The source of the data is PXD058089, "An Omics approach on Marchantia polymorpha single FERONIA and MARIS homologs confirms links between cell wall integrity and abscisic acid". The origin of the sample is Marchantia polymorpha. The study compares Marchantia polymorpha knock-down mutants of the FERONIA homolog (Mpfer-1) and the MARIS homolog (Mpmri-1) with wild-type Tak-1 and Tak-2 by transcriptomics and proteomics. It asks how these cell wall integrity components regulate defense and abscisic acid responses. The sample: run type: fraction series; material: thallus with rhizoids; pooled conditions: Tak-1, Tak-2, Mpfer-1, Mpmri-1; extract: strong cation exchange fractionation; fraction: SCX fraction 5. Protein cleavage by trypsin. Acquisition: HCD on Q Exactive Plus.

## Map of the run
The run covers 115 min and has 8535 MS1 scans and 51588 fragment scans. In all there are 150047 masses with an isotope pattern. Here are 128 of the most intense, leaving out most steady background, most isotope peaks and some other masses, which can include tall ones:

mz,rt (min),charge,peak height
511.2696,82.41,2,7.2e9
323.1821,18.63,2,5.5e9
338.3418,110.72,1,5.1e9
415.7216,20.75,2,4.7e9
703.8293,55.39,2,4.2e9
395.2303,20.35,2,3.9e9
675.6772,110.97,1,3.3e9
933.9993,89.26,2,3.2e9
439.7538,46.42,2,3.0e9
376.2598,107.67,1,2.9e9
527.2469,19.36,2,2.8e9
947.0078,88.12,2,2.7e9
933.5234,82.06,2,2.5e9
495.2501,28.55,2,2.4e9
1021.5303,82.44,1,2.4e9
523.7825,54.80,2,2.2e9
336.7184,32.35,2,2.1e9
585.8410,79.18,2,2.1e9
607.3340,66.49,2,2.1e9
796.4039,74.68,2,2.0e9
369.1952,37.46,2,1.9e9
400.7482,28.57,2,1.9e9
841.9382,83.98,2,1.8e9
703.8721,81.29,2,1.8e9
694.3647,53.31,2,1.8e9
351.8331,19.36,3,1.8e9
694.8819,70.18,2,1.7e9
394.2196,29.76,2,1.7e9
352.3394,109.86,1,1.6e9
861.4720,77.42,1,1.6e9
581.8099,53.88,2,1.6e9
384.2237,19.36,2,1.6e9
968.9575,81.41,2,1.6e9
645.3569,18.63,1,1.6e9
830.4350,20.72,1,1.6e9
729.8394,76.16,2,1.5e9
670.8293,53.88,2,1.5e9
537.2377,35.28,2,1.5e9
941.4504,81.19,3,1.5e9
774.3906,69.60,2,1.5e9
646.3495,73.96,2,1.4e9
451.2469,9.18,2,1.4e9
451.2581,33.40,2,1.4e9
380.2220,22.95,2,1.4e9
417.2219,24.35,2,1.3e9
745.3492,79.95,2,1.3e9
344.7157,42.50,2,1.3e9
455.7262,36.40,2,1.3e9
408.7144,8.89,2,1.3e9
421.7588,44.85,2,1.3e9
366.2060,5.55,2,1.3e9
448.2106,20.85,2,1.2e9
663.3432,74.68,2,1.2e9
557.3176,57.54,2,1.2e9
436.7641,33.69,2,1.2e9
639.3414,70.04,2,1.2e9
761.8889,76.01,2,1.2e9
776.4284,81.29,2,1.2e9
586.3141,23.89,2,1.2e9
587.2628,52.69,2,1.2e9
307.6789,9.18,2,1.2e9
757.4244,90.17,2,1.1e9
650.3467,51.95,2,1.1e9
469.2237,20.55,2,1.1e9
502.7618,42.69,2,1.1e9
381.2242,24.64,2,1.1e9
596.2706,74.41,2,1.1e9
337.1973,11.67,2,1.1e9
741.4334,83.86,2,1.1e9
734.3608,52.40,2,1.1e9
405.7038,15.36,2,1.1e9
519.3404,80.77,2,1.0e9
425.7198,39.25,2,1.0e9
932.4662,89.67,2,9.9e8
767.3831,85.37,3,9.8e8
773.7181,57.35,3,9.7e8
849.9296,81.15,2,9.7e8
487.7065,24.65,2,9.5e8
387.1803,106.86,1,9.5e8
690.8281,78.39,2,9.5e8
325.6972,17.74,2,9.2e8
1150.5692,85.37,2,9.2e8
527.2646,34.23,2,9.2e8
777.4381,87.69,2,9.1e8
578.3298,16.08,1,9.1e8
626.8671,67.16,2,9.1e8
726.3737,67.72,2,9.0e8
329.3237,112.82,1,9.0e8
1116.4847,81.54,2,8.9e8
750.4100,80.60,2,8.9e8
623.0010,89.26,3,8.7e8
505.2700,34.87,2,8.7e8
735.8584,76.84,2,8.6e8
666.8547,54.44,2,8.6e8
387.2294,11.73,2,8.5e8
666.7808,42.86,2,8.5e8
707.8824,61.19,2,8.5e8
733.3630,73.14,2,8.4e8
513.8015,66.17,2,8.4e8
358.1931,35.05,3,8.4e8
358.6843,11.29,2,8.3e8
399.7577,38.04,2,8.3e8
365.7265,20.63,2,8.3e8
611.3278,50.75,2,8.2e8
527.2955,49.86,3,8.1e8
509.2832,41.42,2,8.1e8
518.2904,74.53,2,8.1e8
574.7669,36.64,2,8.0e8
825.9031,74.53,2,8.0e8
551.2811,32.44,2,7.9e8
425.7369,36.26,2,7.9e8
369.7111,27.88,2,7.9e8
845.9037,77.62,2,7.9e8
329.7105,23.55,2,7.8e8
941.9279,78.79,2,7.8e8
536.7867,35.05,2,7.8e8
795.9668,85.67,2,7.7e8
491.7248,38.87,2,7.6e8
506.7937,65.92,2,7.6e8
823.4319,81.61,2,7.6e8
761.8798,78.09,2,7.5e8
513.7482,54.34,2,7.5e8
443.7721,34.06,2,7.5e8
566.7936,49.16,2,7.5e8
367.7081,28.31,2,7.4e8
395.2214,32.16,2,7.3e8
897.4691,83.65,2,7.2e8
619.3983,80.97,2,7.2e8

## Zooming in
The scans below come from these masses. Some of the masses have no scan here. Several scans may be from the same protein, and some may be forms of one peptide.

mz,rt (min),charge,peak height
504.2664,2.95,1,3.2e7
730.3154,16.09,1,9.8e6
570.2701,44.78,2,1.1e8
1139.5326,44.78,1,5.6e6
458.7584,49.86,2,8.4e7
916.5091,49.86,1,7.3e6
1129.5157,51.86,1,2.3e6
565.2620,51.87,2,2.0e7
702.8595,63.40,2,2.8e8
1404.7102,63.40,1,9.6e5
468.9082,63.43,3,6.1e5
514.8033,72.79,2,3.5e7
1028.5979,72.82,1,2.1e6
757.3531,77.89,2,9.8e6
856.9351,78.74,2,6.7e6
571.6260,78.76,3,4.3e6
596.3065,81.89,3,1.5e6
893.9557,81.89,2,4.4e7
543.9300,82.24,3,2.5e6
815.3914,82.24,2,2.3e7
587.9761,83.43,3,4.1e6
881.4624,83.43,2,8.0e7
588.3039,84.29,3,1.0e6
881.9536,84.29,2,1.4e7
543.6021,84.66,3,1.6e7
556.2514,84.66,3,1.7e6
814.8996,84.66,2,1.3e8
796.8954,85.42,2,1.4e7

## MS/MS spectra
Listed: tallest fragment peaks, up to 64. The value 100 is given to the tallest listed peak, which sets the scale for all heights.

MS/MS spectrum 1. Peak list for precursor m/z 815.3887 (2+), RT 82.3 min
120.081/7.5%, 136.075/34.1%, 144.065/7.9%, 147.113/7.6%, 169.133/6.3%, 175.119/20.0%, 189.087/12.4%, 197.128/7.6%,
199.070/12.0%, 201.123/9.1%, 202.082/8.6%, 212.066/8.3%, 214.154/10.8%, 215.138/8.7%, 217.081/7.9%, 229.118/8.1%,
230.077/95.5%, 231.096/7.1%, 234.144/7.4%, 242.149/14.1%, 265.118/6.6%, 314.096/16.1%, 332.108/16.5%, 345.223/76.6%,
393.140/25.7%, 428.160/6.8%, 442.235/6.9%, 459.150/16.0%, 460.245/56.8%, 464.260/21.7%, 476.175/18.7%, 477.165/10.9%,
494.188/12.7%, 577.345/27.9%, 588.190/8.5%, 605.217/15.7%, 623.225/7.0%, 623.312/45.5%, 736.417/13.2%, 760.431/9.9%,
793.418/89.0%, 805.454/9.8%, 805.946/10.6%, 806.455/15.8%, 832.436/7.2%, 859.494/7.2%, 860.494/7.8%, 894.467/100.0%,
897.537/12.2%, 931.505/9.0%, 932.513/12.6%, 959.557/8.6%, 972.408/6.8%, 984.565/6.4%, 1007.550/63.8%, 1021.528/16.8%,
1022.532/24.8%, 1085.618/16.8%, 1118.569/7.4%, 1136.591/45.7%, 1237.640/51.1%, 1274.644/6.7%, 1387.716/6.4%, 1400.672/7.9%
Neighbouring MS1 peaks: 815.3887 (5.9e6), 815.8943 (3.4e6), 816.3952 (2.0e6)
Fragment ions:
m/z 175.119: y1
m/z 345.223: y3
m/z 460.245: y4
m/z 623.312: y5
m/z 793.418: y7
m/z 894.467: y8
m/z 1007.550: y9
m/z 1136.591: y10
m/z 1237.640: y11
m/z 230.077: b2
m/z 393.140: b3
m/z 494.188: b4
m/z 623.225: b5
m/z 212.066: b2-H2O
m/z 476.175: b4-H2O
m/z 477.165: b4-NH3
m/z 605.217: b5-H2O
m/z 202.082: a2
m/z 197.128: LT-H2O internal
m/z 215.138: LT internal
m/z 231.096: TE internal
m/z 265.118: YT internal
m/z 136.075: immonium Y
Potential peptides:
* DNYTELTGLYN(deam)GLR: 99%

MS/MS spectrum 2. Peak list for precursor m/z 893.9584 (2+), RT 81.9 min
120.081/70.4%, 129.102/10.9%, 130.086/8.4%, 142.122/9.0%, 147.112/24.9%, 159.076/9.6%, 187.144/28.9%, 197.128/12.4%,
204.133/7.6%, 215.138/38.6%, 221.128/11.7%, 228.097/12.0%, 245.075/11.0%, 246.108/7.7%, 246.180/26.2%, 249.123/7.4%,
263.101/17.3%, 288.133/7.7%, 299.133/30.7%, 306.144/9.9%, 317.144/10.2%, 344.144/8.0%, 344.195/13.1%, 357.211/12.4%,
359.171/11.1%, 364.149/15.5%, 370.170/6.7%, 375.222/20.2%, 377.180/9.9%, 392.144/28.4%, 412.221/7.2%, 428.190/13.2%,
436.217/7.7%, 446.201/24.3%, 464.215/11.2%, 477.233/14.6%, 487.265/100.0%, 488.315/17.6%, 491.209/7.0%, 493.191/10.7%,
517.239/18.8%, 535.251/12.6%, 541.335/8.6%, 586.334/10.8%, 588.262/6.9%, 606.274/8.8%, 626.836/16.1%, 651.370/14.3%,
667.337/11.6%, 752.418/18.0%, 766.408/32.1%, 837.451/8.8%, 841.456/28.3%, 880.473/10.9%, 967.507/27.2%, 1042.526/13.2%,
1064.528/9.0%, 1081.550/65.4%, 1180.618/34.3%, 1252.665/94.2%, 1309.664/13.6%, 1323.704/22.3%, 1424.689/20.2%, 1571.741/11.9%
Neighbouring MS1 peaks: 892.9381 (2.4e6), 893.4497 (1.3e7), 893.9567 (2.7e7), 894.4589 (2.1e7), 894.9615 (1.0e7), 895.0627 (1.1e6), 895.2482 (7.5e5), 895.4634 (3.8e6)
Fragment ions:
m/z 147.112: y1
m/z 204.133: y2
m/z 487.265: y4
m/z 586.334: y5
m/z 841.456: y8
m/z 1042.526: y10
m/z 1252.665: y12
m/z 626.836: y12++
m/z 1323.704: y13
m/z 159.076: b2
m/z 246.108: b3
m/z 317.144: b4
m/z 464.215: b5
m/z 535.251: b6
m/z 129.102: y1-H2O
m/z 130.086: y1-NH3
m/z 228.097: b3-H2O
m/z 299.133: b4-H2O
m/z 446.201: b5-H2O
m/z 517.239: b6-H2O
m/z 436.217: a5
m/z 197.128: VP internal
m/z 288.133: SAF-H2O internal
m/z 306.144: SAF internal
m/z 370.170: NPSA internal
m/z 377.180: ASAF internal
m/z 412.221: PISN internal
m/z 120.081: immonium F
Potential peptides:
* SASAFAPISNPSAVPWGK: 99%
Apparently also in the isolation window: LTFDEVNSQTYLEVK, charge 2, m/z 893.45; its peaks: b2 215.138, y2 246.180, y3 375.222, b4 477.233, b5 606.274, y5 651.370, y6 752.418, y7 880.473, y8 967.507, y9 1081.550, y10 1180.618, y11 1309.664, y12 1424.689

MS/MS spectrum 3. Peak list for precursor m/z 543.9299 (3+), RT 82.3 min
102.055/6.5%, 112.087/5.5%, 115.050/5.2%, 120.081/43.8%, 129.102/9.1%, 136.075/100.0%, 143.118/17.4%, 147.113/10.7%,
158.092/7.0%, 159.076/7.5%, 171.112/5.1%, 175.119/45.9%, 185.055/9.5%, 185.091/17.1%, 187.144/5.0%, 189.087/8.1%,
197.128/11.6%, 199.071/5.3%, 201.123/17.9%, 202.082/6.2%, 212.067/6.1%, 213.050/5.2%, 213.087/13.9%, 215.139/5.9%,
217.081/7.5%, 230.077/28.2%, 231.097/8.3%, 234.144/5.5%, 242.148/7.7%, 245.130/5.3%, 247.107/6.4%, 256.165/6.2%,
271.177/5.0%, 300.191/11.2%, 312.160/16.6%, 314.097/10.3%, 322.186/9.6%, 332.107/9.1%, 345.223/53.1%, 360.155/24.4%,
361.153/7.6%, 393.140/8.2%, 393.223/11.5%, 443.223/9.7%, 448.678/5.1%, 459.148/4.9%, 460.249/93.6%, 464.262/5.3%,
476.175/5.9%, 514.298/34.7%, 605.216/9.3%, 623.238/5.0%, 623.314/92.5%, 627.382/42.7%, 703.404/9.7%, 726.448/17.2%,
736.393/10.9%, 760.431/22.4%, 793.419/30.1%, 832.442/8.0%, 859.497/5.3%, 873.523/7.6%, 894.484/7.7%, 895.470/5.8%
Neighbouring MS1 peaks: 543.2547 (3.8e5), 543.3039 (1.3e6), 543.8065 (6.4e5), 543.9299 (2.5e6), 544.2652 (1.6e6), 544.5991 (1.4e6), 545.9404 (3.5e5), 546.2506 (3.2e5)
Same neutral mass as scan 1, in a different charge state and at about the same time. Shared peaks include scan 1's b2, b3, y1, y3, y4, y5 and y7.
Fragment ions:
m/z 175.119: y1
m/z 345.223: y3
m/z 460.249: y4
m/z 623.314: y5
m/z 312.160: y5++
m/z 736.393: y6
m/z 793.419: y7
m/z 230.077: b2
m/z 393.140: b3
m/z 158.092: y1-NH3
m/z 271.177: y2-NH3
m/z 443.223: y4-NH3
m/z 212.067: b2-H2O
m/z 213.050: b2-NH3
m/z 476.175: b4-H2O
m/z 605.216: b5-H2O
m/z 202.082: a2
m/z 143.118: GL-CO internal
m/z 159.076: TG internal
m/z 171.112: GL internal
m/z 187.144: LT-CO internal
m/z 197.128: LT-H2O internal
m/z 213.087: TE-H2O internal
m/z 215.139: LT internal
m/z 231.097: TE internal
m/z 102.055: immonium E
m/z 112.087: immonium R-NH3
m/z 136.075: immonium Y
Potential peptides:
* DNYTELTGLYN(deam)GLR: 99%

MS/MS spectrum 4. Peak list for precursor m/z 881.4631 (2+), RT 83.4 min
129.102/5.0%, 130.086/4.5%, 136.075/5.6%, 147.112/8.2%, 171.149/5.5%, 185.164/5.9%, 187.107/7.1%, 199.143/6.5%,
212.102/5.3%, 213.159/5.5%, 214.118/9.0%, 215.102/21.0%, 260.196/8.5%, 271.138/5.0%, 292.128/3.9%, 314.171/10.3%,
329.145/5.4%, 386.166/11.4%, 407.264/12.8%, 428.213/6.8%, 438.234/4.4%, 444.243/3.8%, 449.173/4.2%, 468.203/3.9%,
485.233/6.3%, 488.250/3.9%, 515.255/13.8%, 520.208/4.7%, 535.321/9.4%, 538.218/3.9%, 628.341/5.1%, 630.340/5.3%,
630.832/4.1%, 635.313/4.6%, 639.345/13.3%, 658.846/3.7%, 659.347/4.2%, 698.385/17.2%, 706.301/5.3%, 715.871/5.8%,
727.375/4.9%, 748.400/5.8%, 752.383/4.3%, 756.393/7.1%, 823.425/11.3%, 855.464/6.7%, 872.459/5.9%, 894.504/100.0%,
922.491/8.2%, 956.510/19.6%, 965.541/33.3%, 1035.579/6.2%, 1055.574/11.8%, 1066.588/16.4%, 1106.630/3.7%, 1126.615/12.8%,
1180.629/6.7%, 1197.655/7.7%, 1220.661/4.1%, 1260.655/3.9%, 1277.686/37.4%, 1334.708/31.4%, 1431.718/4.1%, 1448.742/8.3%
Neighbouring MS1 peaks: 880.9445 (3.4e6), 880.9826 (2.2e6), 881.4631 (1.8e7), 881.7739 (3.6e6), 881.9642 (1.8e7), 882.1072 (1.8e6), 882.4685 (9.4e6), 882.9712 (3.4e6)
Fragment ions:
m/z 147.112: y1
m/z 260.196: y2
m/z 407.264: y3
m/z 535.321: y4
m/z 698.385: y5
m/z 894.504: y7
m/z 965.541: y8
m/z 1066.588: y9
m/z 1180.629: y10
m/z 1277.686: y11
m/z 639.345: y11++
m/z 1334.708: y12
m/z 1448.742: y13
m/z 215.102: b2
m/z 314.171: b3
m/z 428.213: b4
m/z 485.233: b5
m/z 129.102: y1-H2O
m/z 130.086: y1-NH3
m/z 1260.655: y11-NH3
m/z 630.340: y11-H2O++
m/z 630.832: y11-NH3++
m/z 658.846: y12-H2O++
m/z 659.347: y12-NH3++
m/z 1431.718: y13-NH3
m/z 715.871: y13-H2O++
m/z 468.203: b5-NH3
m/z 187.107: a2
m/z 872.459: precursor-H2O++
m/z 212.102: PN internal
m/z 214.118: VN internal
m/z 271.138: VNG internal
m/z 292.128: YQ internal
m/z 329.145: DVN internal
m/z 386.166: DVNG internal
m/z 488.250: PVYQ internal
m/z 635.313: PVYQF internal
m/z 748.400: PVYQFL internal
m/z 136.075: immonium Y
Potential peptides:
* VDVNGPNTAPVYQFLK: 99%

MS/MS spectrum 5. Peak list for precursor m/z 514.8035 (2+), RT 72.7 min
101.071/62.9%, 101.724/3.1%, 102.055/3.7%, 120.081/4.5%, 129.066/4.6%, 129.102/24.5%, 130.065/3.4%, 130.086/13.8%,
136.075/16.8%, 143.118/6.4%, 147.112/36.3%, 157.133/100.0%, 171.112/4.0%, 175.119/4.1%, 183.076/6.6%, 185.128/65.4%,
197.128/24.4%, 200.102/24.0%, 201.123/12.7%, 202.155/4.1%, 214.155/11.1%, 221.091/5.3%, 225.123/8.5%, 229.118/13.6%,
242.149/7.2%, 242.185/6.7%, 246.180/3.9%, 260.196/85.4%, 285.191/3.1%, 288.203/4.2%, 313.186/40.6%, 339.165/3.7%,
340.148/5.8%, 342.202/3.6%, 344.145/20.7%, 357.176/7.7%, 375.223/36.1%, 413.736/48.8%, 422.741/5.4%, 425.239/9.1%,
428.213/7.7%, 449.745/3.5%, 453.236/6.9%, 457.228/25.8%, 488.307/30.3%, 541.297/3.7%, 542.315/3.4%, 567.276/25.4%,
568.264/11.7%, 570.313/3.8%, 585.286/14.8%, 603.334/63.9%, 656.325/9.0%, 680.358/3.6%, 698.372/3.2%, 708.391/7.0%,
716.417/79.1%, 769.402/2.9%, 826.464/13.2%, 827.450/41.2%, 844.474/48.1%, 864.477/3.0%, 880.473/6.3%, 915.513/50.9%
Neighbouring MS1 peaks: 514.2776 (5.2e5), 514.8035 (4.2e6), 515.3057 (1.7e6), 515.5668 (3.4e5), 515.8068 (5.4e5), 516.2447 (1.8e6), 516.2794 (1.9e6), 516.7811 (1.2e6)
Fragment ions:
m/z 147.112: y1
m/z 260.196: y2
m/z 375.223: y3
m/z 488.307: y4
m/z 603.334: y5
m/z 716.417: y6
m/z 844.474: y7
m/z 422.741: y7++
m/z 915.513: y8
m/z 185.128: b2
m/z 313.186: b3
m/z 541.297: b5
m/z 769.402: b7
m/z 129.102: y1-H2O
m/z 130.086: y1-NH3
m/z 242.185: y2-H2O
m/z 826.464: y7-H2O
m/z 827.450: y7-NH3
m/z 413.736: y7-H2O++
m/z 449.745: y8-NH3++
m/z 864.477: b8-H2O
m/z 157.133: a2
m/z 285.191: a3
m/z 200.102: AQ internal
m/z 201.123: ID-CO internal
m/z 214.155: QI-CO internal
m/z 229.118: ID internal
m/z 242.149: QI internal
m/z 342.202: IDI internal
m/z 344.145: DID internal
m/z 357.176: QID internal
m/z 428.213: AQID internal
m/z 457.228: IDID internal
m/z 101.071: immonium Q
Potential peptides:
* LAQIDIDIK: 99%

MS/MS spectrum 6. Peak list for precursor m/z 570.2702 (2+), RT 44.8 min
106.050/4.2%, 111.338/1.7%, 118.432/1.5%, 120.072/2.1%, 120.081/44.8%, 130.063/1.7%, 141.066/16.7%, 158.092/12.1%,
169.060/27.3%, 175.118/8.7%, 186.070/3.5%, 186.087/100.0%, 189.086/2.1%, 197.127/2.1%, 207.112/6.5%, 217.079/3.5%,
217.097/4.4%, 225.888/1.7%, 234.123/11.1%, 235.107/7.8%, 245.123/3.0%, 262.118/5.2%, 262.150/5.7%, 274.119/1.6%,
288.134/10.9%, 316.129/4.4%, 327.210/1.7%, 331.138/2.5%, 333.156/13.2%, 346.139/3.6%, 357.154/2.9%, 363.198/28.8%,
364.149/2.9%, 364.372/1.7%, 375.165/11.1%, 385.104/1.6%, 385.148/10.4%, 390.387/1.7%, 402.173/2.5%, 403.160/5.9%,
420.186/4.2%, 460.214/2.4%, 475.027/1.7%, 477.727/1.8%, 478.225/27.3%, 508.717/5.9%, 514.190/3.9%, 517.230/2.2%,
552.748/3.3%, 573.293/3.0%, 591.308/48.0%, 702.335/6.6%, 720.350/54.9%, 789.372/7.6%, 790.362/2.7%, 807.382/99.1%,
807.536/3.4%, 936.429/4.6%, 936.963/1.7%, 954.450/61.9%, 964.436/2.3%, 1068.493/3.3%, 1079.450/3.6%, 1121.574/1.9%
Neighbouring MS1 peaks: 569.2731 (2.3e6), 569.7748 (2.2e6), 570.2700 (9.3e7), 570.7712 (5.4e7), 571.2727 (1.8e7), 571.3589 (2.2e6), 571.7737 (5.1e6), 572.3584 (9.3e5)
Fragment ions:
m/z 175.118: y1
m/z 262.150: y2
m/z 363.198: y3
m/z 478.225: y4
m/z 591.308: y5
m/z 720.350: y6
m/z 807.382: y7
m/z 954.450: y8
m/z 477.727: y8++
m/z 1068.493: y9
m/z 186.087: b2
m/z 333.156: b3
m/z 420.186: b4
m/z 245.123: y2-NH3
m/z 460.214: y4-H2O
m/z 573.293: y5-H2O
m/z 702.335: y6-H2O
m/z 789.372: y7-H2O
m/z 790.362: y7-NH3
m/z 169.060: b2-NH3
m/z 316.129: b3-NH3
m/z 402.173: b4-H2O
m/z 403.160: b4-NH3
m/z 158.092: a2
m/z 189.086: TS internal
m/z 207.112: FS-CO internal
m/z 217.079: SE internal
m/z 217.097: FS-H2O internal
m/z 234.123: NF-CO internal
m/z 235.107: FS internal
m/z 262.118: NF internal
m/z 346.139: FSE-H2O internal
m/z 364.149: FSE internal
m/z 120.081: immonium F
Potential peptides:
* ANFSELDTSR: 99%

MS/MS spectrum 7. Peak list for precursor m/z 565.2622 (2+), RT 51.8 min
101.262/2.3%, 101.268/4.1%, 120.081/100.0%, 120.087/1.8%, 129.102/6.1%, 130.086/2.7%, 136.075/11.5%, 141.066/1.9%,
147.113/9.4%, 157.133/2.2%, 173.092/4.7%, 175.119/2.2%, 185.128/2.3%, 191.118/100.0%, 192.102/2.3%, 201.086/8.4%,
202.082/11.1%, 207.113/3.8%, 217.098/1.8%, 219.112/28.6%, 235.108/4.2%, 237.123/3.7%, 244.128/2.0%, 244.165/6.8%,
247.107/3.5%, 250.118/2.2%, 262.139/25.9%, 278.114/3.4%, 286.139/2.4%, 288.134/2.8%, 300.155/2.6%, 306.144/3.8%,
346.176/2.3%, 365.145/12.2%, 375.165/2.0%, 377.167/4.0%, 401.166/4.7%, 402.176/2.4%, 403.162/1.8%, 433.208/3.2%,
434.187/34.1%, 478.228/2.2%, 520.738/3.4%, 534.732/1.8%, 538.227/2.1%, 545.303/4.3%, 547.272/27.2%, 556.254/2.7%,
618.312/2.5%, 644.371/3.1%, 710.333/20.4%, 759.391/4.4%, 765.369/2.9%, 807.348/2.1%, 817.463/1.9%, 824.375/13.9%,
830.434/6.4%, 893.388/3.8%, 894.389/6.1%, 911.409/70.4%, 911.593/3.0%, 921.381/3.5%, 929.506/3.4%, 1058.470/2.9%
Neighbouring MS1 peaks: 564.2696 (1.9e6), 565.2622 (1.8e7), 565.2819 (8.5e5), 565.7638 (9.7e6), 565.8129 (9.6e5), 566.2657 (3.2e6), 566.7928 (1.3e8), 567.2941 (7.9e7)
Fragment ions:
m/z 147.113: y1
m/z 262.139: y2
m/z 377.167: y3
m/z 434.187: y4
m/z 547.272: y5
m/z 710.333: y6
m/z 824.375: y7
m/z 911.409: y8
m/z 1058.470: y9
m/z 219.112: b2
m/z 306.144: b3
m/z 129.102: y1-H2O
m/z 130.086: y1-NH3
m/z 244.128: y2-H2O
m/z 807.348: y7-NH3
m/z 894.389: y8-NH3
m/z 520.738: y9-H2O++
m/z 288.134: b3-H2O
m/z 402.176: b4-H2O
m/z 403.162: b4-NH3
m/z 191.118: a2
m/z 556.254: precursor-H2O++
m/z 202.082: SN internal
m/z 207.113: FS-CO internal
m/z 217.098: FS-H2O internal
m/z 235.108: FS internal
m/z 250.118: NY-CO internal
m/z 278.114: NY internal
m/z 286.139: LGD internal
m/z 365.145: SNY internal
m/z 401.166: LGDD internal
m/z 478.228: SNYL internal
m/z 120.081: immonium F
m/z 136.075: immonium Y
Potential peptides:
* AFSNYLGDDK: 99%

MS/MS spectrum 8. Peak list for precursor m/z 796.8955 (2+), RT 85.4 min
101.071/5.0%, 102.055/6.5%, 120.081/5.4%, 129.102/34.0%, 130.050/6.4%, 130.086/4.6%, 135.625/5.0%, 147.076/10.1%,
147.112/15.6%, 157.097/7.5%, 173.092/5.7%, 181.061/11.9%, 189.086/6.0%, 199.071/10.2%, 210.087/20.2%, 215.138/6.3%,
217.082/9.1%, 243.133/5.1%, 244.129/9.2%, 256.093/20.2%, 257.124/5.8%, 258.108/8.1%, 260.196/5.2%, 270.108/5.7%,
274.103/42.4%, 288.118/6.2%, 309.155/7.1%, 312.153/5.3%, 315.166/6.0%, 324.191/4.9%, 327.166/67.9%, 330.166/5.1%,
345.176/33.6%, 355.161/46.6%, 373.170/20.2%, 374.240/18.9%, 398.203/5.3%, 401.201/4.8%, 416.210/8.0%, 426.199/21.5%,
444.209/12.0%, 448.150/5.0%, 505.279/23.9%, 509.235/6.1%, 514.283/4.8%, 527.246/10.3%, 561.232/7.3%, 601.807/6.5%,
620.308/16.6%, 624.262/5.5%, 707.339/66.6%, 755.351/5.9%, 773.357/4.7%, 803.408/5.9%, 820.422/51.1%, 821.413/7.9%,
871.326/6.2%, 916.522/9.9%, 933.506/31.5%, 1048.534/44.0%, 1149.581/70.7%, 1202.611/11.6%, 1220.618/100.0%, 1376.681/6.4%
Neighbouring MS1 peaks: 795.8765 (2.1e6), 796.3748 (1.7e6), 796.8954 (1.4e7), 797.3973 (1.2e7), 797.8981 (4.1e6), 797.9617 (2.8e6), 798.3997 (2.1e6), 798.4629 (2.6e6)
Fragment ions:
m/z 147.112: y1
m/z 260.196: y2
m/z 374.240: y3
m/z 505.279: y4
m/z 620.308: y5
m/z 707.339: y6
m/z 820.422: y7
m/z 933.506: y8
m/z 1048.534: y9
m/z 1149.581: y10
m/z 1220.618: y11
m/z 217.082: b2
m/z 274.103: b3
m/z 373.170: b4
m/z 444.209: b5
m/z 129.102: y1-H2O
m/z 130.086: y1-NH3
m/z 1202.611: y11-H2O
m/z 601.807: y11-H2O++
m/z 199.071: b2-H2O
m/z 256.093: b3-H2O
m/z 355.161: b4-H2O
m/z 426.199: b5-H2O
m/z 527.246: b6-H2O
m/z 755.351: b8-H2O
m/z 102.055: a1
m/z 189.086: a2
m/z 345.176: a4
m/z 416.210: a5
m/z 157.097: GV internal
m/z 173.092: AT internal
m/z 244.129: SGV internal
m/z 270.108: ATD-H2O internal
m/z 288.118: ATD internal
m/z 312.153: TDL-H2O internal
m/z 315.166: SGVA internal
m/z 330.166: TDL internal
m/z 401.201: ATDL internal
m/z 448.150: SDMN internal
Potential peptides:
* ESGVATDLLSDMNIK: 99%

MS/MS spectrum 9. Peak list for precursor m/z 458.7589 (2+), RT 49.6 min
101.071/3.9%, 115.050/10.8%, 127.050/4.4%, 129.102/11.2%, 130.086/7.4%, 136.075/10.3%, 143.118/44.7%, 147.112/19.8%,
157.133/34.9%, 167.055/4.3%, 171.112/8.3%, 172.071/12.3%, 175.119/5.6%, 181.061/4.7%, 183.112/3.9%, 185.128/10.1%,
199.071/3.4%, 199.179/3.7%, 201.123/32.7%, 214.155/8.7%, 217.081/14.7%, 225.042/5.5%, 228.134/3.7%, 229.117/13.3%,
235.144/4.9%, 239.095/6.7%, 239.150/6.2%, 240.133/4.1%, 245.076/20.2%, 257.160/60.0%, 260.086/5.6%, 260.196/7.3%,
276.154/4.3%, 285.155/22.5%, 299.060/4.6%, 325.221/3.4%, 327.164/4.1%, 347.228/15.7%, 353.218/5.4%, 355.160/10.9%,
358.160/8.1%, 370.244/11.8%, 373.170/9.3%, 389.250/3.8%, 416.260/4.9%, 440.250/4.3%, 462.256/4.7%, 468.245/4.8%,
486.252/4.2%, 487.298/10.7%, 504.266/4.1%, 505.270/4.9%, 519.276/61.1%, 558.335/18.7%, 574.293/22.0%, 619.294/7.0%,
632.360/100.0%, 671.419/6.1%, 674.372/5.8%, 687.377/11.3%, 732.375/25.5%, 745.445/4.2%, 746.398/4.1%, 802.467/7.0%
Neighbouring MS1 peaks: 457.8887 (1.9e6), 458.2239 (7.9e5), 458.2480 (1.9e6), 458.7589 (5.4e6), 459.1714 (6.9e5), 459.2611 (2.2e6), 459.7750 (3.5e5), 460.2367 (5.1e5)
Fragment ions:
m/z 147.112: y1
m/z 260.196: y2
m/z 347.228: y3
m/z 462.256: y4
m/z 519.276: y5
m/z 632.360: y6
m/z 745.445: y7
m/z 802.467: y8
m/z 115.050: b2
m/z 172.071: b3
m/z 285.155: b4
m/z 129.102: y1-H2O
m/z 130.086: y1-NH3
m/z 257.160: a4
m/z 228.134: GGI internal
m/z 260.086: GDS internal
m/z 373.170: LGDS internal
Potential peptides:
* GGGILGDSIK: 99%

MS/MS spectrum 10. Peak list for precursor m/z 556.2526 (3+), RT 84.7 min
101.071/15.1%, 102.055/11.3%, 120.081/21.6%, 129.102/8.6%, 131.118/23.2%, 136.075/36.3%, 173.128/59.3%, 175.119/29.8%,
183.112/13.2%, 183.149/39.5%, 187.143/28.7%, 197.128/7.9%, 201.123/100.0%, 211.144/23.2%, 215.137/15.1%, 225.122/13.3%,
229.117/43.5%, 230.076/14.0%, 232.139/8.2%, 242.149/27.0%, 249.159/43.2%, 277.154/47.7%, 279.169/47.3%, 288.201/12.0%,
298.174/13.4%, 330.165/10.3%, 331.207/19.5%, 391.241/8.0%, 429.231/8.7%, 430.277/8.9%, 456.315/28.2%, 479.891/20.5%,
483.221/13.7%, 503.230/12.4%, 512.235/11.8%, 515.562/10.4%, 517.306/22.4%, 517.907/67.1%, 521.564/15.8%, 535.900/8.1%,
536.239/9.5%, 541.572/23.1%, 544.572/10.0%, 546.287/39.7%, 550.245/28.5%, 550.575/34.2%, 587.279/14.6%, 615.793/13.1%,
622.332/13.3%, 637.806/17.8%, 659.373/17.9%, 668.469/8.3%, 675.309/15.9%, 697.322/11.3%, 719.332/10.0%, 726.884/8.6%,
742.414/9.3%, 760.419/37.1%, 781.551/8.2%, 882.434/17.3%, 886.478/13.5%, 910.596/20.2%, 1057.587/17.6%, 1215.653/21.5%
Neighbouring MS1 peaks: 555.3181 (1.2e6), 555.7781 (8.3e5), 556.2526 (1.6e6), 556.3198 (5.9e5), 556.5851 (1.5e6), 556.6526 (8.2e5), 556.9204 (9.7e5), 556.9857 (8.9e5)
Fragment ions:
m/z 175.119: y1
m/z 288.201: y2
m/z 622.332: y5
m/z 587.279: y10++
m/z 637.806: y11++
m/z 719.332: y12++
m/z 479.891: y12+++
m/z 517.907: y13+++
m/z 230.076: b2
m/z 550.245: precursor-H2O+++
m/z 550.575: precursor-NH3+++
m/z 136.075: immonium Y
Potential peptides:
* DNYTELTGLYNGLR plus a calcium ion in place of two protons (+37.947 Da), site not determined: 35%

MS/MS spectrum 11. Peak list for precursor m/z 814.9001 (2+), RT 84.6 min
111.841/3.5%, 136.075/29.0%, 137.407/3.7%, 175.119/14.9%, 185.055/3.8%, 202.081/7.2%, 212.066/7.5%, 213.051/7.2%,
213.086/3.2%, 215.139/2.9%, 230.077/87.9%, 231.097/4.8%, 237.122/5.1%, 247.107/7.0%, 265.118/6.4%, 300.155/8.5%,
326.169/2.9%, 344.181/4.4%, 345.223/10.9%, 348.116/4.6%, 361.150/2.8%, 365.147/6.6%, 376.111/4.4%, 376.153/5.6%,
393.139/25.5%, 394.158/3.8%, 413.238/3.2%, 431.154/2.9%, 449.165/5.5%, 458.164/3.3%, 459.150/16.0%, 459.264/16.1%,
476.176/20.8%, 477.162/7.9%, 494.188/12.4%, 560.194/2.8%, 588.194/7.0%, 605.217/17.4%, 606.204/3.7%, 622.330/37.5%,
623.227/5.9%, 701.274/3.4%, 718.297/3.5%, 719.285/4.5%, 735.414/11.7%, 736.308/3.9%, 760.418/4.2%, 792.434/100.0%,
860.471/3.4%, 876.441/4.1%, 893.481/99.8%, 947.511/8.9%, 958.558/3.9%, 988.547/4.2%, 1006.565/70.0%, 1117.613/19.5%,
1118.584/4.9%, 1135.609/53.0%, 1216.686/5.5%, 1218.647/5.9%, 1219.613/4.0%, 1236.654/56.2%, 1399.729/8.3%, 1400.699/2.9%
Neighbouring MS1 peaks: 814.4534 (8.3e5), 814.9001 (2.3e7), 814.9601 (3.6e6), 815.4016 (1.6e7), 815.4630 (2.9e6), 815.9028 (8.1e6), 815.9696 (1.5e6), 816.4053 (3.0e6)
Relative to scan 1, the neutral mass is about 0.98 Da lighter. Recurring here: that scan's b2, b3, b4, b5, y1 and y3. Shifted by that mass: scan 1's y4 to 459.264, y5 to 622.330, y7 to 792.434, y8 to 893.481, y9 to 1006.565.
Fragment ions:
m/z 175.119: y1
m/z 345.223: y3
m/z 459.264: y4
m/z 622.330: y5
m/z 735.414: y6
m/z 792.434: y7
m/z 893.481: y8
m/z 1006.565: y9
m/z 1135.609: y10
m/z 1236.654: y11
m/z 1399.729: y12
m/z 230.077: b2
m/z 393.139: b3
m/z 494.188: b4
m/z 623.227: b5
m/z 736.308: b6
m/z 988.547: y9-H2O
m/z 1118.584: y10-NH3
m/z 1218.647: y11-H2O
m/z 212.066: b2-H2O
m/z 213.051: b2-NH3
m/z 376.111: b3-NH3
m/z 476.176: b4-H2O
m/z 477.162: b4-NH3
m/z 605.217: b5-H2O
m/z 606.204: b5-NH3
m/z 718.297: b6-H2O
m/z 719.285: b6-NH3
m/z 202.081: a2
m/z 365.147: a3
m/z 213.086: TE-H2O internal
m/z 215.139: LT internal
m/z 231.097: TE internal
m/z 237.122: YT-CO internal
m/z 247.107: YT-H2O internal
m/z 265.118: YT internal
m/z 326.169: TEL-H2O internal
m/z 344.181: TEL internal
m/z 394.158: YTE internal
m/z 136.075: immonium Y
Potential peptides:
* DNYTELTGLYNGLR: 99%
Apparently also in the isolation window: EGLLVGISSGAATAAAIK, charge 2, m/z 814.97; its peaks: b3 300.155, b4 413.238, y11 947.511, y13 1117.613, y14 1216.686

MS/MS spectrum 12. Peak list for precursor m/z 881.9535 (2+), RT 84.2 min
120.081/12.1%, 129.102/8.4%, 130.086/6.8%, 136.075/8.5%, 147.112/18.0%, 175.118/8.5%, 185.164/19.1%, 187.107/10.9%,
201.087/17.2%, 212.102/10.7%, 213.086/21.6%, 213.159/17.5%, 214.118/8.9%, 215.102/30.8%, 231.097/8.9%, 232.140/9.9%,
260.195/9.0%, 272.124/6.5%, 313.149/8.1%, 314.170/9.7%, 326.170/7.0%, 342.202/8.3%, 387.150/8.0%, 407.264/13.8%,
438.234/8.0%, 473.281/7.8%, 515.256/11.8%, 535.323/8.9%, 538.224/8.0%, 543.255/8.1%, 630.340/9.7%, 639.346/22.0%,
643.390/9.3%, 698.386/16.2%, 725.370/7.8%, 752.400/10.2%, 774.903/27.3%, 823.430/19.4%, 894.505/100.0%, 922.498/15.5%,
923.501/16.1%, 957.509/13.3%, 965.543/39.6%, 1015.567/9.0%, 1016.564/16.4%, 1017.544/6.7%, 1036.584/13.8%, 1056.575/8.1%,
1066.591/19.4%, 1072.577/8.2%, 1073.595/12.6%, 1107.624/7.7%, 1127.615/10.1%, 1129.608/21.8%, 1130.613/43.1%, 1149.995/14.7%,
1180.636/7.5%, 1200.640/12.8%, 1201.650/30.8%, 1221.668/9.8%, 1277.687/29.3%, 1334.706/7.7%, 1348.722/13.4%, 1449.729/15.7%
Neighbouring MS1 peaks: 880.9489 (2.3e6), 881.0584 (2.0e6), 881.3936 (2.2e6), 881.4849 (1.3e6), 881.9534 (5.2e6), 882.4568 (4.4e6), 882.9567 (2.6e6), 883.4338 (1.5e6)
Against scan 4, the neutral mass is about 0.98 Da heavier. Shared peaks include that scan's y5, y7, y8, y9, y10, y11, y11++ and y12. Moved by the same mass: scan 4's y13 to 1449.729.
Fragment ions:
m/z 147.112: y1
m/z 260.195: y2
m/z 407.264: y3
m/z 535.323: y4
m/z 698.386: y5
m/z 894.505: y7
m/z 965.543: y8
m/z 1066.591: y9
m/z 1180.636: y10
m/z 1277.687: y11
m/z 639.346: y11++
m/z 1334.706: y12
m/z 1449.729: y13
m/z 725.370: y13++
m/z 774.903: y14++
m/z 215.102: b2
m/z 314.170: b3
m/z 129.102: y1-H2O
m/z 130.086: y1-NH3
m/z 630.340: y11-H2O++
m/z 187.107: a2
m/z 212.102: PN internal
m/z 272.124: VN(deam)G internal
m/z 313.149: PNT internal
m/z 387.150: DVN(deam)G internal
m/z 120.081: immonium F
m/z 136.075: immonium Y
Potential peptides:
* VDVN(deam)GPNTAPVYQFLK: 99%

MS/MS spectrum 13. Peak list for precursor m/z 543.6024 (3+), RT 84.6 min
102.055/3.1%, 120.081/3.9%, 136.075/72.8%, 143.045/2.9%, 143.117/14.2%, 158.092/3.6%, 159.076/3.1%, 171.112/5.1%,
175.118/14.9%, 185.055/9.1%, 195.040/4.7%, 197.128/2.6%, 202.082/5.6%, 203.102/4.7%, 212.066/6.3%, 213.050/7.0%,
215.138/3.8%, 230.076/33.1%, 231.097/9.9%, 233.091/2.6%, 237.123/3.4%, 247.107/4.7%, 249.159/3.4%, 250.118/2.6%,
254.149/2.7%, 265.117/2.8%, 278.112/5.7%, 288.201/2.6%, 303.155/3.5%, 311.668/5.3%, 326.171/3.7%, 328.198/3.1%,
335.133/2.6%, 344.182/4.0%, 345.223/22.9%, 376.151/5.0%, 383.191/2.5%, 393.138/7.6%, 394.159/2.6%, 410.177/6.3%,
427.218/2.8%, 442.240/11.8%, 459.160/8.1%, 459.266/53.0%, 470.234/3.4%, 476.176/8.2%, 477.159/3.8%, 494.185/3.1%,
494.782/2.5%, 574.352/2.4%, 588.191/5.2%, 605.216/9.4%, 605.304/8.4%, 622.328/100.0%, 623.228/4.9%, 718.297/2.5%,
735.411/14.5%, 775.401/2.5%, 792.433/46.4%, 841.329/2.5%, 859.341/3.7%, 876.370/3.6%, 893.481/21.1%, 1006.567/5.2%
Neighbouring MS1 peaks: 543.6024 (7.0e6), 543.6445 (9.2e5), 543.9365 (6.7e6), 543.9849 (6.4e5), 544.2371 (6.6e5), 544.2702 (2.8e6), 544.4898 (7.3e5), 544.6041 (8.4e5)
Same neutral mass as scan 11, in a different charge state and at about the same time. The peaks in common include scan 11's y1, y3, y4, y5, y6, y7, y8 and y9.
Fragment ions:
m/z 175.118: y1
m/z 288.201: y2
m/z 345.223: y3
m/z 459.266: y4
m/z 622.328: y5
m/z 311.668: y5++
m/z 735.411: y6
m/z 792.433: y7
m/z 893.481: y8
m/z 1006.567: y9
m/z 230.076: b2
m/z 393.138: b3
m/z 494.185: b4
m/z 623.228: b5
m/z 158.092: y1-NH3
m/z 328.198: y3-NH3
m/z 442.240: y4-NH3
m/z 605.304: y5-NH3
m/z 303.155: y5-NH3++
m/z 775.401: y7-NH3
m/z 494.782: y9-H2O++
m/z 212.066: b2-H2O
m/z 213.050: b2-NH3
m/z 476.176: b4-H2O
m/z 477.159: b4-NH3
m/z 605.216: b5-H2O
m/z 718.297: b6-H2O
m/z 876.370: b8-H2O
m/z 202.082: a2
m/z 143.117: GL-CO internal
m/z 159.076: TG internal
m/z 171.112: GL internal
m/z 197.128: LT-H2O internal
m/z 203.102: TE-CO internal
m/z 215.138: LT internal
m/z 231.097: TE internal
m/z 237.123: YT-CO internal
m/z 247.107: YT-H2O internal
m/z 250.118: NY-CO internal
m/z 265.117: YT internal
m/z 278.112: NY internal
m/z 326.171: TEL-H2O internal
m/z 335.133: YNG internal
m/z 344.182: TEL internal
m/z 376.151: YTE-H2O internal
m/z 394.159: YTE internal
m/z 102.055: immonium E
m/z 136.075: immonium Y
Potential peptides:
* DNYTELTGLYNGLR: 99%

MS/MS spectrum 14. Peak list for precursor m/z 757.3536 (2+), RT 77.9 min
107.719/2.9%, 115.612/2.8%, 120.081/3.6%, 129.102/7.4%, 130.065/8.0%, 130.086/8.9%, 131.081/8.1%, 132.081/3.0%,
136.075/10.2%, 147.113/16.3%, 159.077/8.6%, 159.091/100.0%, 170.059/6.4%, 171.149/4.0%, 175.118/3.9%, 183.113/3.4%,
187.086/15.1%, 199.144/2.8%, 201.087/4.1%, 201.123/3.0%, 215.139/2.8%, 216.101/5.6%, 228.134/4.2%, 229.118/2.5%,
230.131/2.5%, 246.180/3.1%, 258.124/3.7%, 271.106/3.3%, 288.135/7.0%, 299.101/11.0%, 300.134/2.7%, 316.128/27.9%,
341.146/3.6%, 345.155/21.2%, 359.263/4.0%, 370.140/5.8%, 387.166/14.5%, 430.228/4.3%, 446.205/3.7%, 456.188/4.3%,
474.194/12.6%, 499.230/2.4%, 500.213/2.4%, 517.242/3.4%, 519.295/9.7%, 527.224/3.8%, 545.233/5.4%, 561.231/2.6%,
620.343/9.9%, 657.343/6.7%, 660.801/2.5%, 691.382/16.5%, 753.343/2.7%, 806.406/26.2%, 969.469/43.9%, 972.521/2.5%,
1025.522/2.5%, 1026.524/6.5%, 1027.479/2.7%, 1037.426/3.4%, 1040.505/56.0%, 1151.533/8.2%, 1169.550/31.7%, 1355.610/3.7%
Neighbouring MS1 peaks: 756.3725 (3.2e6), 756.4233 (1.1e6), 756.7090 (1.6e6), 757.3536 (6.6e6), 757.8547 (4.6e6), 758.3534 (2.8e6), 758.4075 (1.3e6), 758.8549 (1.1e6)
Fragment ions:
m/z 147.113: y1
m/z 246.180: y2
m/z 359.263: y3
m/z 519.295: y4
m/z 620.343: y5
m/z 691.382: y6
m/z 806.406: y7
m/z 969.469: y8
m/z 1040.505: y9
m/z 1169.550: y10
m/z 159.077: b2
m/z 345.155: b3
m/z 474.194: b4
m/z 545.233: b5
m/z 129.102: y1-H2O
m/z 130.086: y1-NH3
m/z 1151.533: y10-H2O
m/z 456.188: b4-H2O
m/z 527.224: b5-H2O
m/z 131.081: a2
m/z 446.205: a4
m/z 517.242: a5
m/z 201.087: EA internal
m/z 230.131: AW-CO internal
m/z 258.124: AW internal
m/z 288.135: WE-CO internal
m/z 316.128: WE internal
m/z 387.166: AWE internal
m/z 136.075: immonium Y
m/z 159.091: immonium W
Potential peptides:
* SAWEAYDATC(cam)LVK: 99%

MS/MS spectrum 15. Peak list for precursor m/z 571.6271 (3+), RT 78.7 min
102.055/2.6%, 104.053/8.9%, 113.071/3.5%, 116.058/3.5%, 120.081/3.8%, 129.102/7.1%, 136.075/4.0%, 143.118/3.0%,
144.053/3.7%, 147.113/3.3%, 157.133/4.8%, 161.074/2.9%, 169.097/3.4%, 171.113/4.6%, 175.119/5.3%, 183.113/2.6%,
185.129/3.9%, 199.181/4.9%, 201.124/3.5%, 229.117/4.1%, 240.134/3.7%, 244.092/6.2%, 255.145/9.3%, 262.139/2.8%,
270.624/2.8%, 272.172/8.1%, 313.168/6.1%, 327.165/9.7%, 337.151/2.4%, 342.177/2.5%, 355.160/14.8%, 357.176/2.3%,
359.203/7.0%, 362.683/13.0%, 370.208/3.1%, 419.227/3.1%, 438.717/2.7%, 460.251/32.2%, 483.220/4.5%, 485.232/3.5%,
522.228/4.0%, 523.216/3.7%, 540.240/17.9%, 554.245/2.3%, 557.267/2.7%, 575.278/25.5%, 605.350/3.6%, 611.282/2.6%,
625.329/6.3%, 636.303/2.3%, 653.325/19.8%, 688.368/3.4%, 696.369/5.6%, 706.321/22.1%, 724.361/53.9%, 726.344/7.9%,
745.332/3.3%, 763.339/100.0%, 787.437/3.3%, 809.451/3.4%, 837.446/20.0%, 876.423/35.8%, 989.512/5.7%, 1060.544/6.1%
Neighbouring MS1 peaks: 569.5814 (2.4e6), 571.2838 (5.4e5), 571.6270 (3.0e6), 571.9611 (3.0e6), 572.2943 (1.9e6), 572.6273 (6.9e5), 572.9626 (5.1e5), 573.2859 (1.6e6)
Fragment ions:
m/z 175.119: y1
m/z 272.172: y2
m/z 359.203: y3
m/z 460.251: y4
m/z 575.278: y5
m/z 706.321: y6
m/z 763.339: y7
m/z 876.423: y8
m/z 438.717: y8++
m/z 989.512: y9
m/z 1060.544: y10
m/z 169.097: b2
m/z 240.134: b3
m/z 355.160: b4
m/z 483.220: b5
m/z 540.240: b6
m/z 653.325: b7
m/z 724.361: b8
m/z 837.446: b9
m/z 255.145: y2-NH3
m/z 342.177: y3-NH3
m/z 557.267: y5-H2O
m/z 745.332: y7-H2O
m/z 337.151: b4-H2O
m/z 522.228: b6-H2O
m/z 523.216: b6-NH3
m/z 636.303: b7-NH3
m/z 327.165: a4
m/z 625.329: a7
m/z 696.369: a8
m/z 809.451: a9
m/z 143.118: GI-CO internal
m/z 157.133: IA-CO internal
m/z 171.113: GI internal
m/z 185.129: IA internal
m/z 244.092: DQ internal
m/z 370.208: QGIA internal
m/z 104.053: immonium M
Potential peptides:
* PAADQGIAIIGMDTSPR: 99%

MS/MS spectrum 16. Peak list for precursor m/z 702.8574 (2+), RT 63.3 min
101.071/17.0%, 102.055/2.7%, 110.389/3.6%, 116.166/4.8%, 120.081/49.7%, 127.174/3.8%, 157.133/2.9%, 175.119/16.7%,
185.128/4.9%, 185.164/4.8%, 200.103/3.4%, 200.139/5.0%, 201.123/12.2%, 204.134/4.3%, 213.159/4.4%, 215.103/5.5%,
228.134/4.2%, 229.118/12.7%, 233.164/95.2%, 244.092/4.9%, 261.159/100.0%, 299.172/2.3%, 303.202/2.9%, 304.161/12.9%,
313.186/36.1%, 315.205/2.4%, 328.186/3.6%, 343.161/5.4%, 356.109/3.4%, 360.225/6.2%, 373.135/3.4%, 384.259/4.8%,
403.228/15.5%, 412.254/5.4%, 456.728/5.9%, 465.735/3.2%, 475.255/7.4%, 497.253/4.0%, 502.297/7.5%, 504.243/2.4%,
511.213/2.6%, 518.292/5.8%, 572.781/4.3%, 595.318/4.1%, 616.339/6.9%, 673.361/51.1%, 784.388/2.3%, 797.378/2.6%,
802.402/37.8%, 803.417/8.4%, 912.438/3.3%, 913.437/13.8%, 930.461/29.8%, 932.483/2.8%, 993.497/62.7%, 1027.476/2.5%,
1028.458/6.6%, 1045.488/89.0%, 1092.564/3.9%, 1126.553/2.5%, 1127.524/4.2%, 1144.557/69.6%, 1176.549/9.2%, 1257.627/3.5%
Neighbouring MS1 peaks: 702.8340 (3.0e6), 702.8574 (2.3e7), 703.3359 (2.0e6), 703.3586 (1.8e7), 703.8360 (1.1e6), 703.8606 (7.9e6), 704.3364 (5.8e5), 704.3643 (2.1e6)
Fragment ions:
m/z 175.119: y1
m/z 304.161: y2
m/z 403.228: y3
m/z 502.297: y4
m/z 616.339: y5
m/z 673.361: y6
m/z 802.402: y7
m/z 930.461: y8
m/z 465.735: y8++
m/z 1045.488: y9
m/z 1144.557: y10
m/z 572.781: y10++
m/z 261.159: b2
m/z 360.225: b3
m/z 475.255: b4
m/z 784.388: y7-H2O
m/z 913.437: y8-NH3
m/z 456.728: y8-H2O++
m/z 1027.476: y9-H2O
m/z 1028.458: y9-NH3
m/z 1126.553: y10-H2O
m/z 1127.524: y10-NH3
m/z 233.164: a2
m/z 185.164: LV-CO internal
m/z 201.123: VE-CO internal
m/z 213.159: LV internal
m/z 215.103: VD internal
m/z 229.118: VE internal
m/z 244.092: DQ internal
m/z 313.186: NVV internal
m/z 328.186: LVD internal
m/z 343.161: VDQ internal
m/z 373.135: DQE internal
m/z 101.071: immonium Q
m/z 102.055: immonium E
m/z 120.081: immonium F
Potential peptides:
* FLVDQEGNVVER: 99%

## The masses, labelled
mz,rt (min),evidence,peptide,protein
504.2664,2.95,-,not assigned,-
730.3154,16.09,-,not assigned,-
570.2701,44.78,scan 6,ANFSELDTSR,S-formylglutathione hydrolase (A0AAF6BD28)
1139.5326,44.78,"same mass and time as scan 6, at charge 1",ANFSELDTSR,S-formylglutathione hydrolase (A0AAF6BD28)
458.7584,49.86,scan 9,GGGILGDSIK,Glutathione peroxidase (A0A176W7S3)
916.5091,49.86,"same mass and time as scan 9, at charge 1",GGGILGDSIK,Glutathione peroxidase (A0A176W7S3)
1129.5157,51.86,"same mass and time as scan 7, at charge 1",AFSNYLGDDK,S-formylglutathione hydrolase (A0AAF6BD28)
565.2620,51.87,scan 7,AFSNYLGDDK,S-formylglutathione hydrolase (A0AAF6BD28)
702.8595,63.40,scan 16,FLVDQEGNVVER,Glutathione peroxidase (A0A176W7S3)
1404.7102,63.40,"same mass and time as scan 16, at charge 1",FLVDQEGNVVER,Glutathione peroxidase (A0A176W7S3)
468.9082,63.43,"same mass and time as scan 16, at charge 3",FLVDQEGNVVER,Glutathione peroxidase (A0A176W7S3)
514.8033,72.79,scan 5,LAQIDIDIK,ATP citrate synthase (A0A176WA76)
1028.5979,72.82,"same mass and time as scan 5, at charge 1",LAQIDIDIK,ATP citrate synthase (A0A176WA76)
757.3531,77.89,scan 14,SAWEAYDATC(cam)LVK,S-formylglutathione hydrolase (A0AAF6BD28)
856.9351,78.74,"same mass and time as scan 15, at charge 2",PAADQGIAIIGMDTSPR,S-formylglutathione hydrolase (A0AAF6BD28)
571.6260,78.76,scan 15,PAADQGIAIIGMDTSPR,S-formylglutathione hydrolase (A0AAF6BD28)
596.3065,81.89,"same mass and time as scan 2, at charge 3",SASAFAPISNPSAVPWGK,S-formylglutathione hydrolase (A0AAF6BD28)
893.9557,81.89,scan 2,SASAFAPISNPSAVPWGK,S-formylglutathione hydrolase (A0AAF6BD28)
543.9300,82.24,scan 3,DNYTELTGLYN(deam)GLR,Glutathione peroxidase (A0A176W7S3)
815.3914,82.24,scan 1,DNYTELTGLYN(deam)GLR,Glutathione peroxidase (A0A176W7S3)
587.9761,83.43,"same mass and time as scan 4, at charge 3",VDVNGPNTAPVYQFLK,Glutathione peroxidase (A0A176W7S3)
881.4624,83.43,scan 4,VDVNGPNTAPVYQFLK,Glutathione peroxidase (A0A176W7S3)
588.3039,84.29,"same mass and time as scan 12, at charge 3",VDVN(deam)GPNTAPVYQFLK,Glutathione peroxidase (A0A176W7S3)
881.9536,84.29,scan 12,VDVN(deam)GPNTAPVYQFLK,Glutathione peroxidase (A0A176W7S3)
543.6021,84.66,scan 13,DNYTELTGLYNGLR,Glutathione peroxidase (A0A176W7S3)
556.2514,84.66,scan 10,"DNYTELTGLYNGLR and a calcium ion in place of two protons (+37.947 Da), position not fixed by the fragments (only a guess)","Glutathione peroxidase (A0A176W7S3), if the peptide is right"
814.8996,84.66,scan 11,DNYTELTGLYNGLR,Glutathione peroxidase (A0A176W7S3)
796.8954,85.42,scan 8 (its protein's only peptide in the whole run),ESGVATDLLSDMNIK,Hydroxyisourate hydrolase (A0AAF6BCE5) (rests on one peptide)

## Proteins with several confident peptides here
- Scans 1, 3, 4, 9, 11, 12, 13 and 16: 4 peptides of Glutathione peroxidase (AXG93_146s1130, A0A176W7S3). These scans cover residues 52-65, 108-123, 127-136 and 142-153 of its 188 residues. Scan 10 may belong here too.
- Scans 2, 6, 7, 14 and 15: 5 peptides of S-formylglutathione hydrolase (Mp_4g23730, A0AAF6BD28). These scans cover residues 71-87, 134-143, 169-186 and 188-210 of its 283 residues.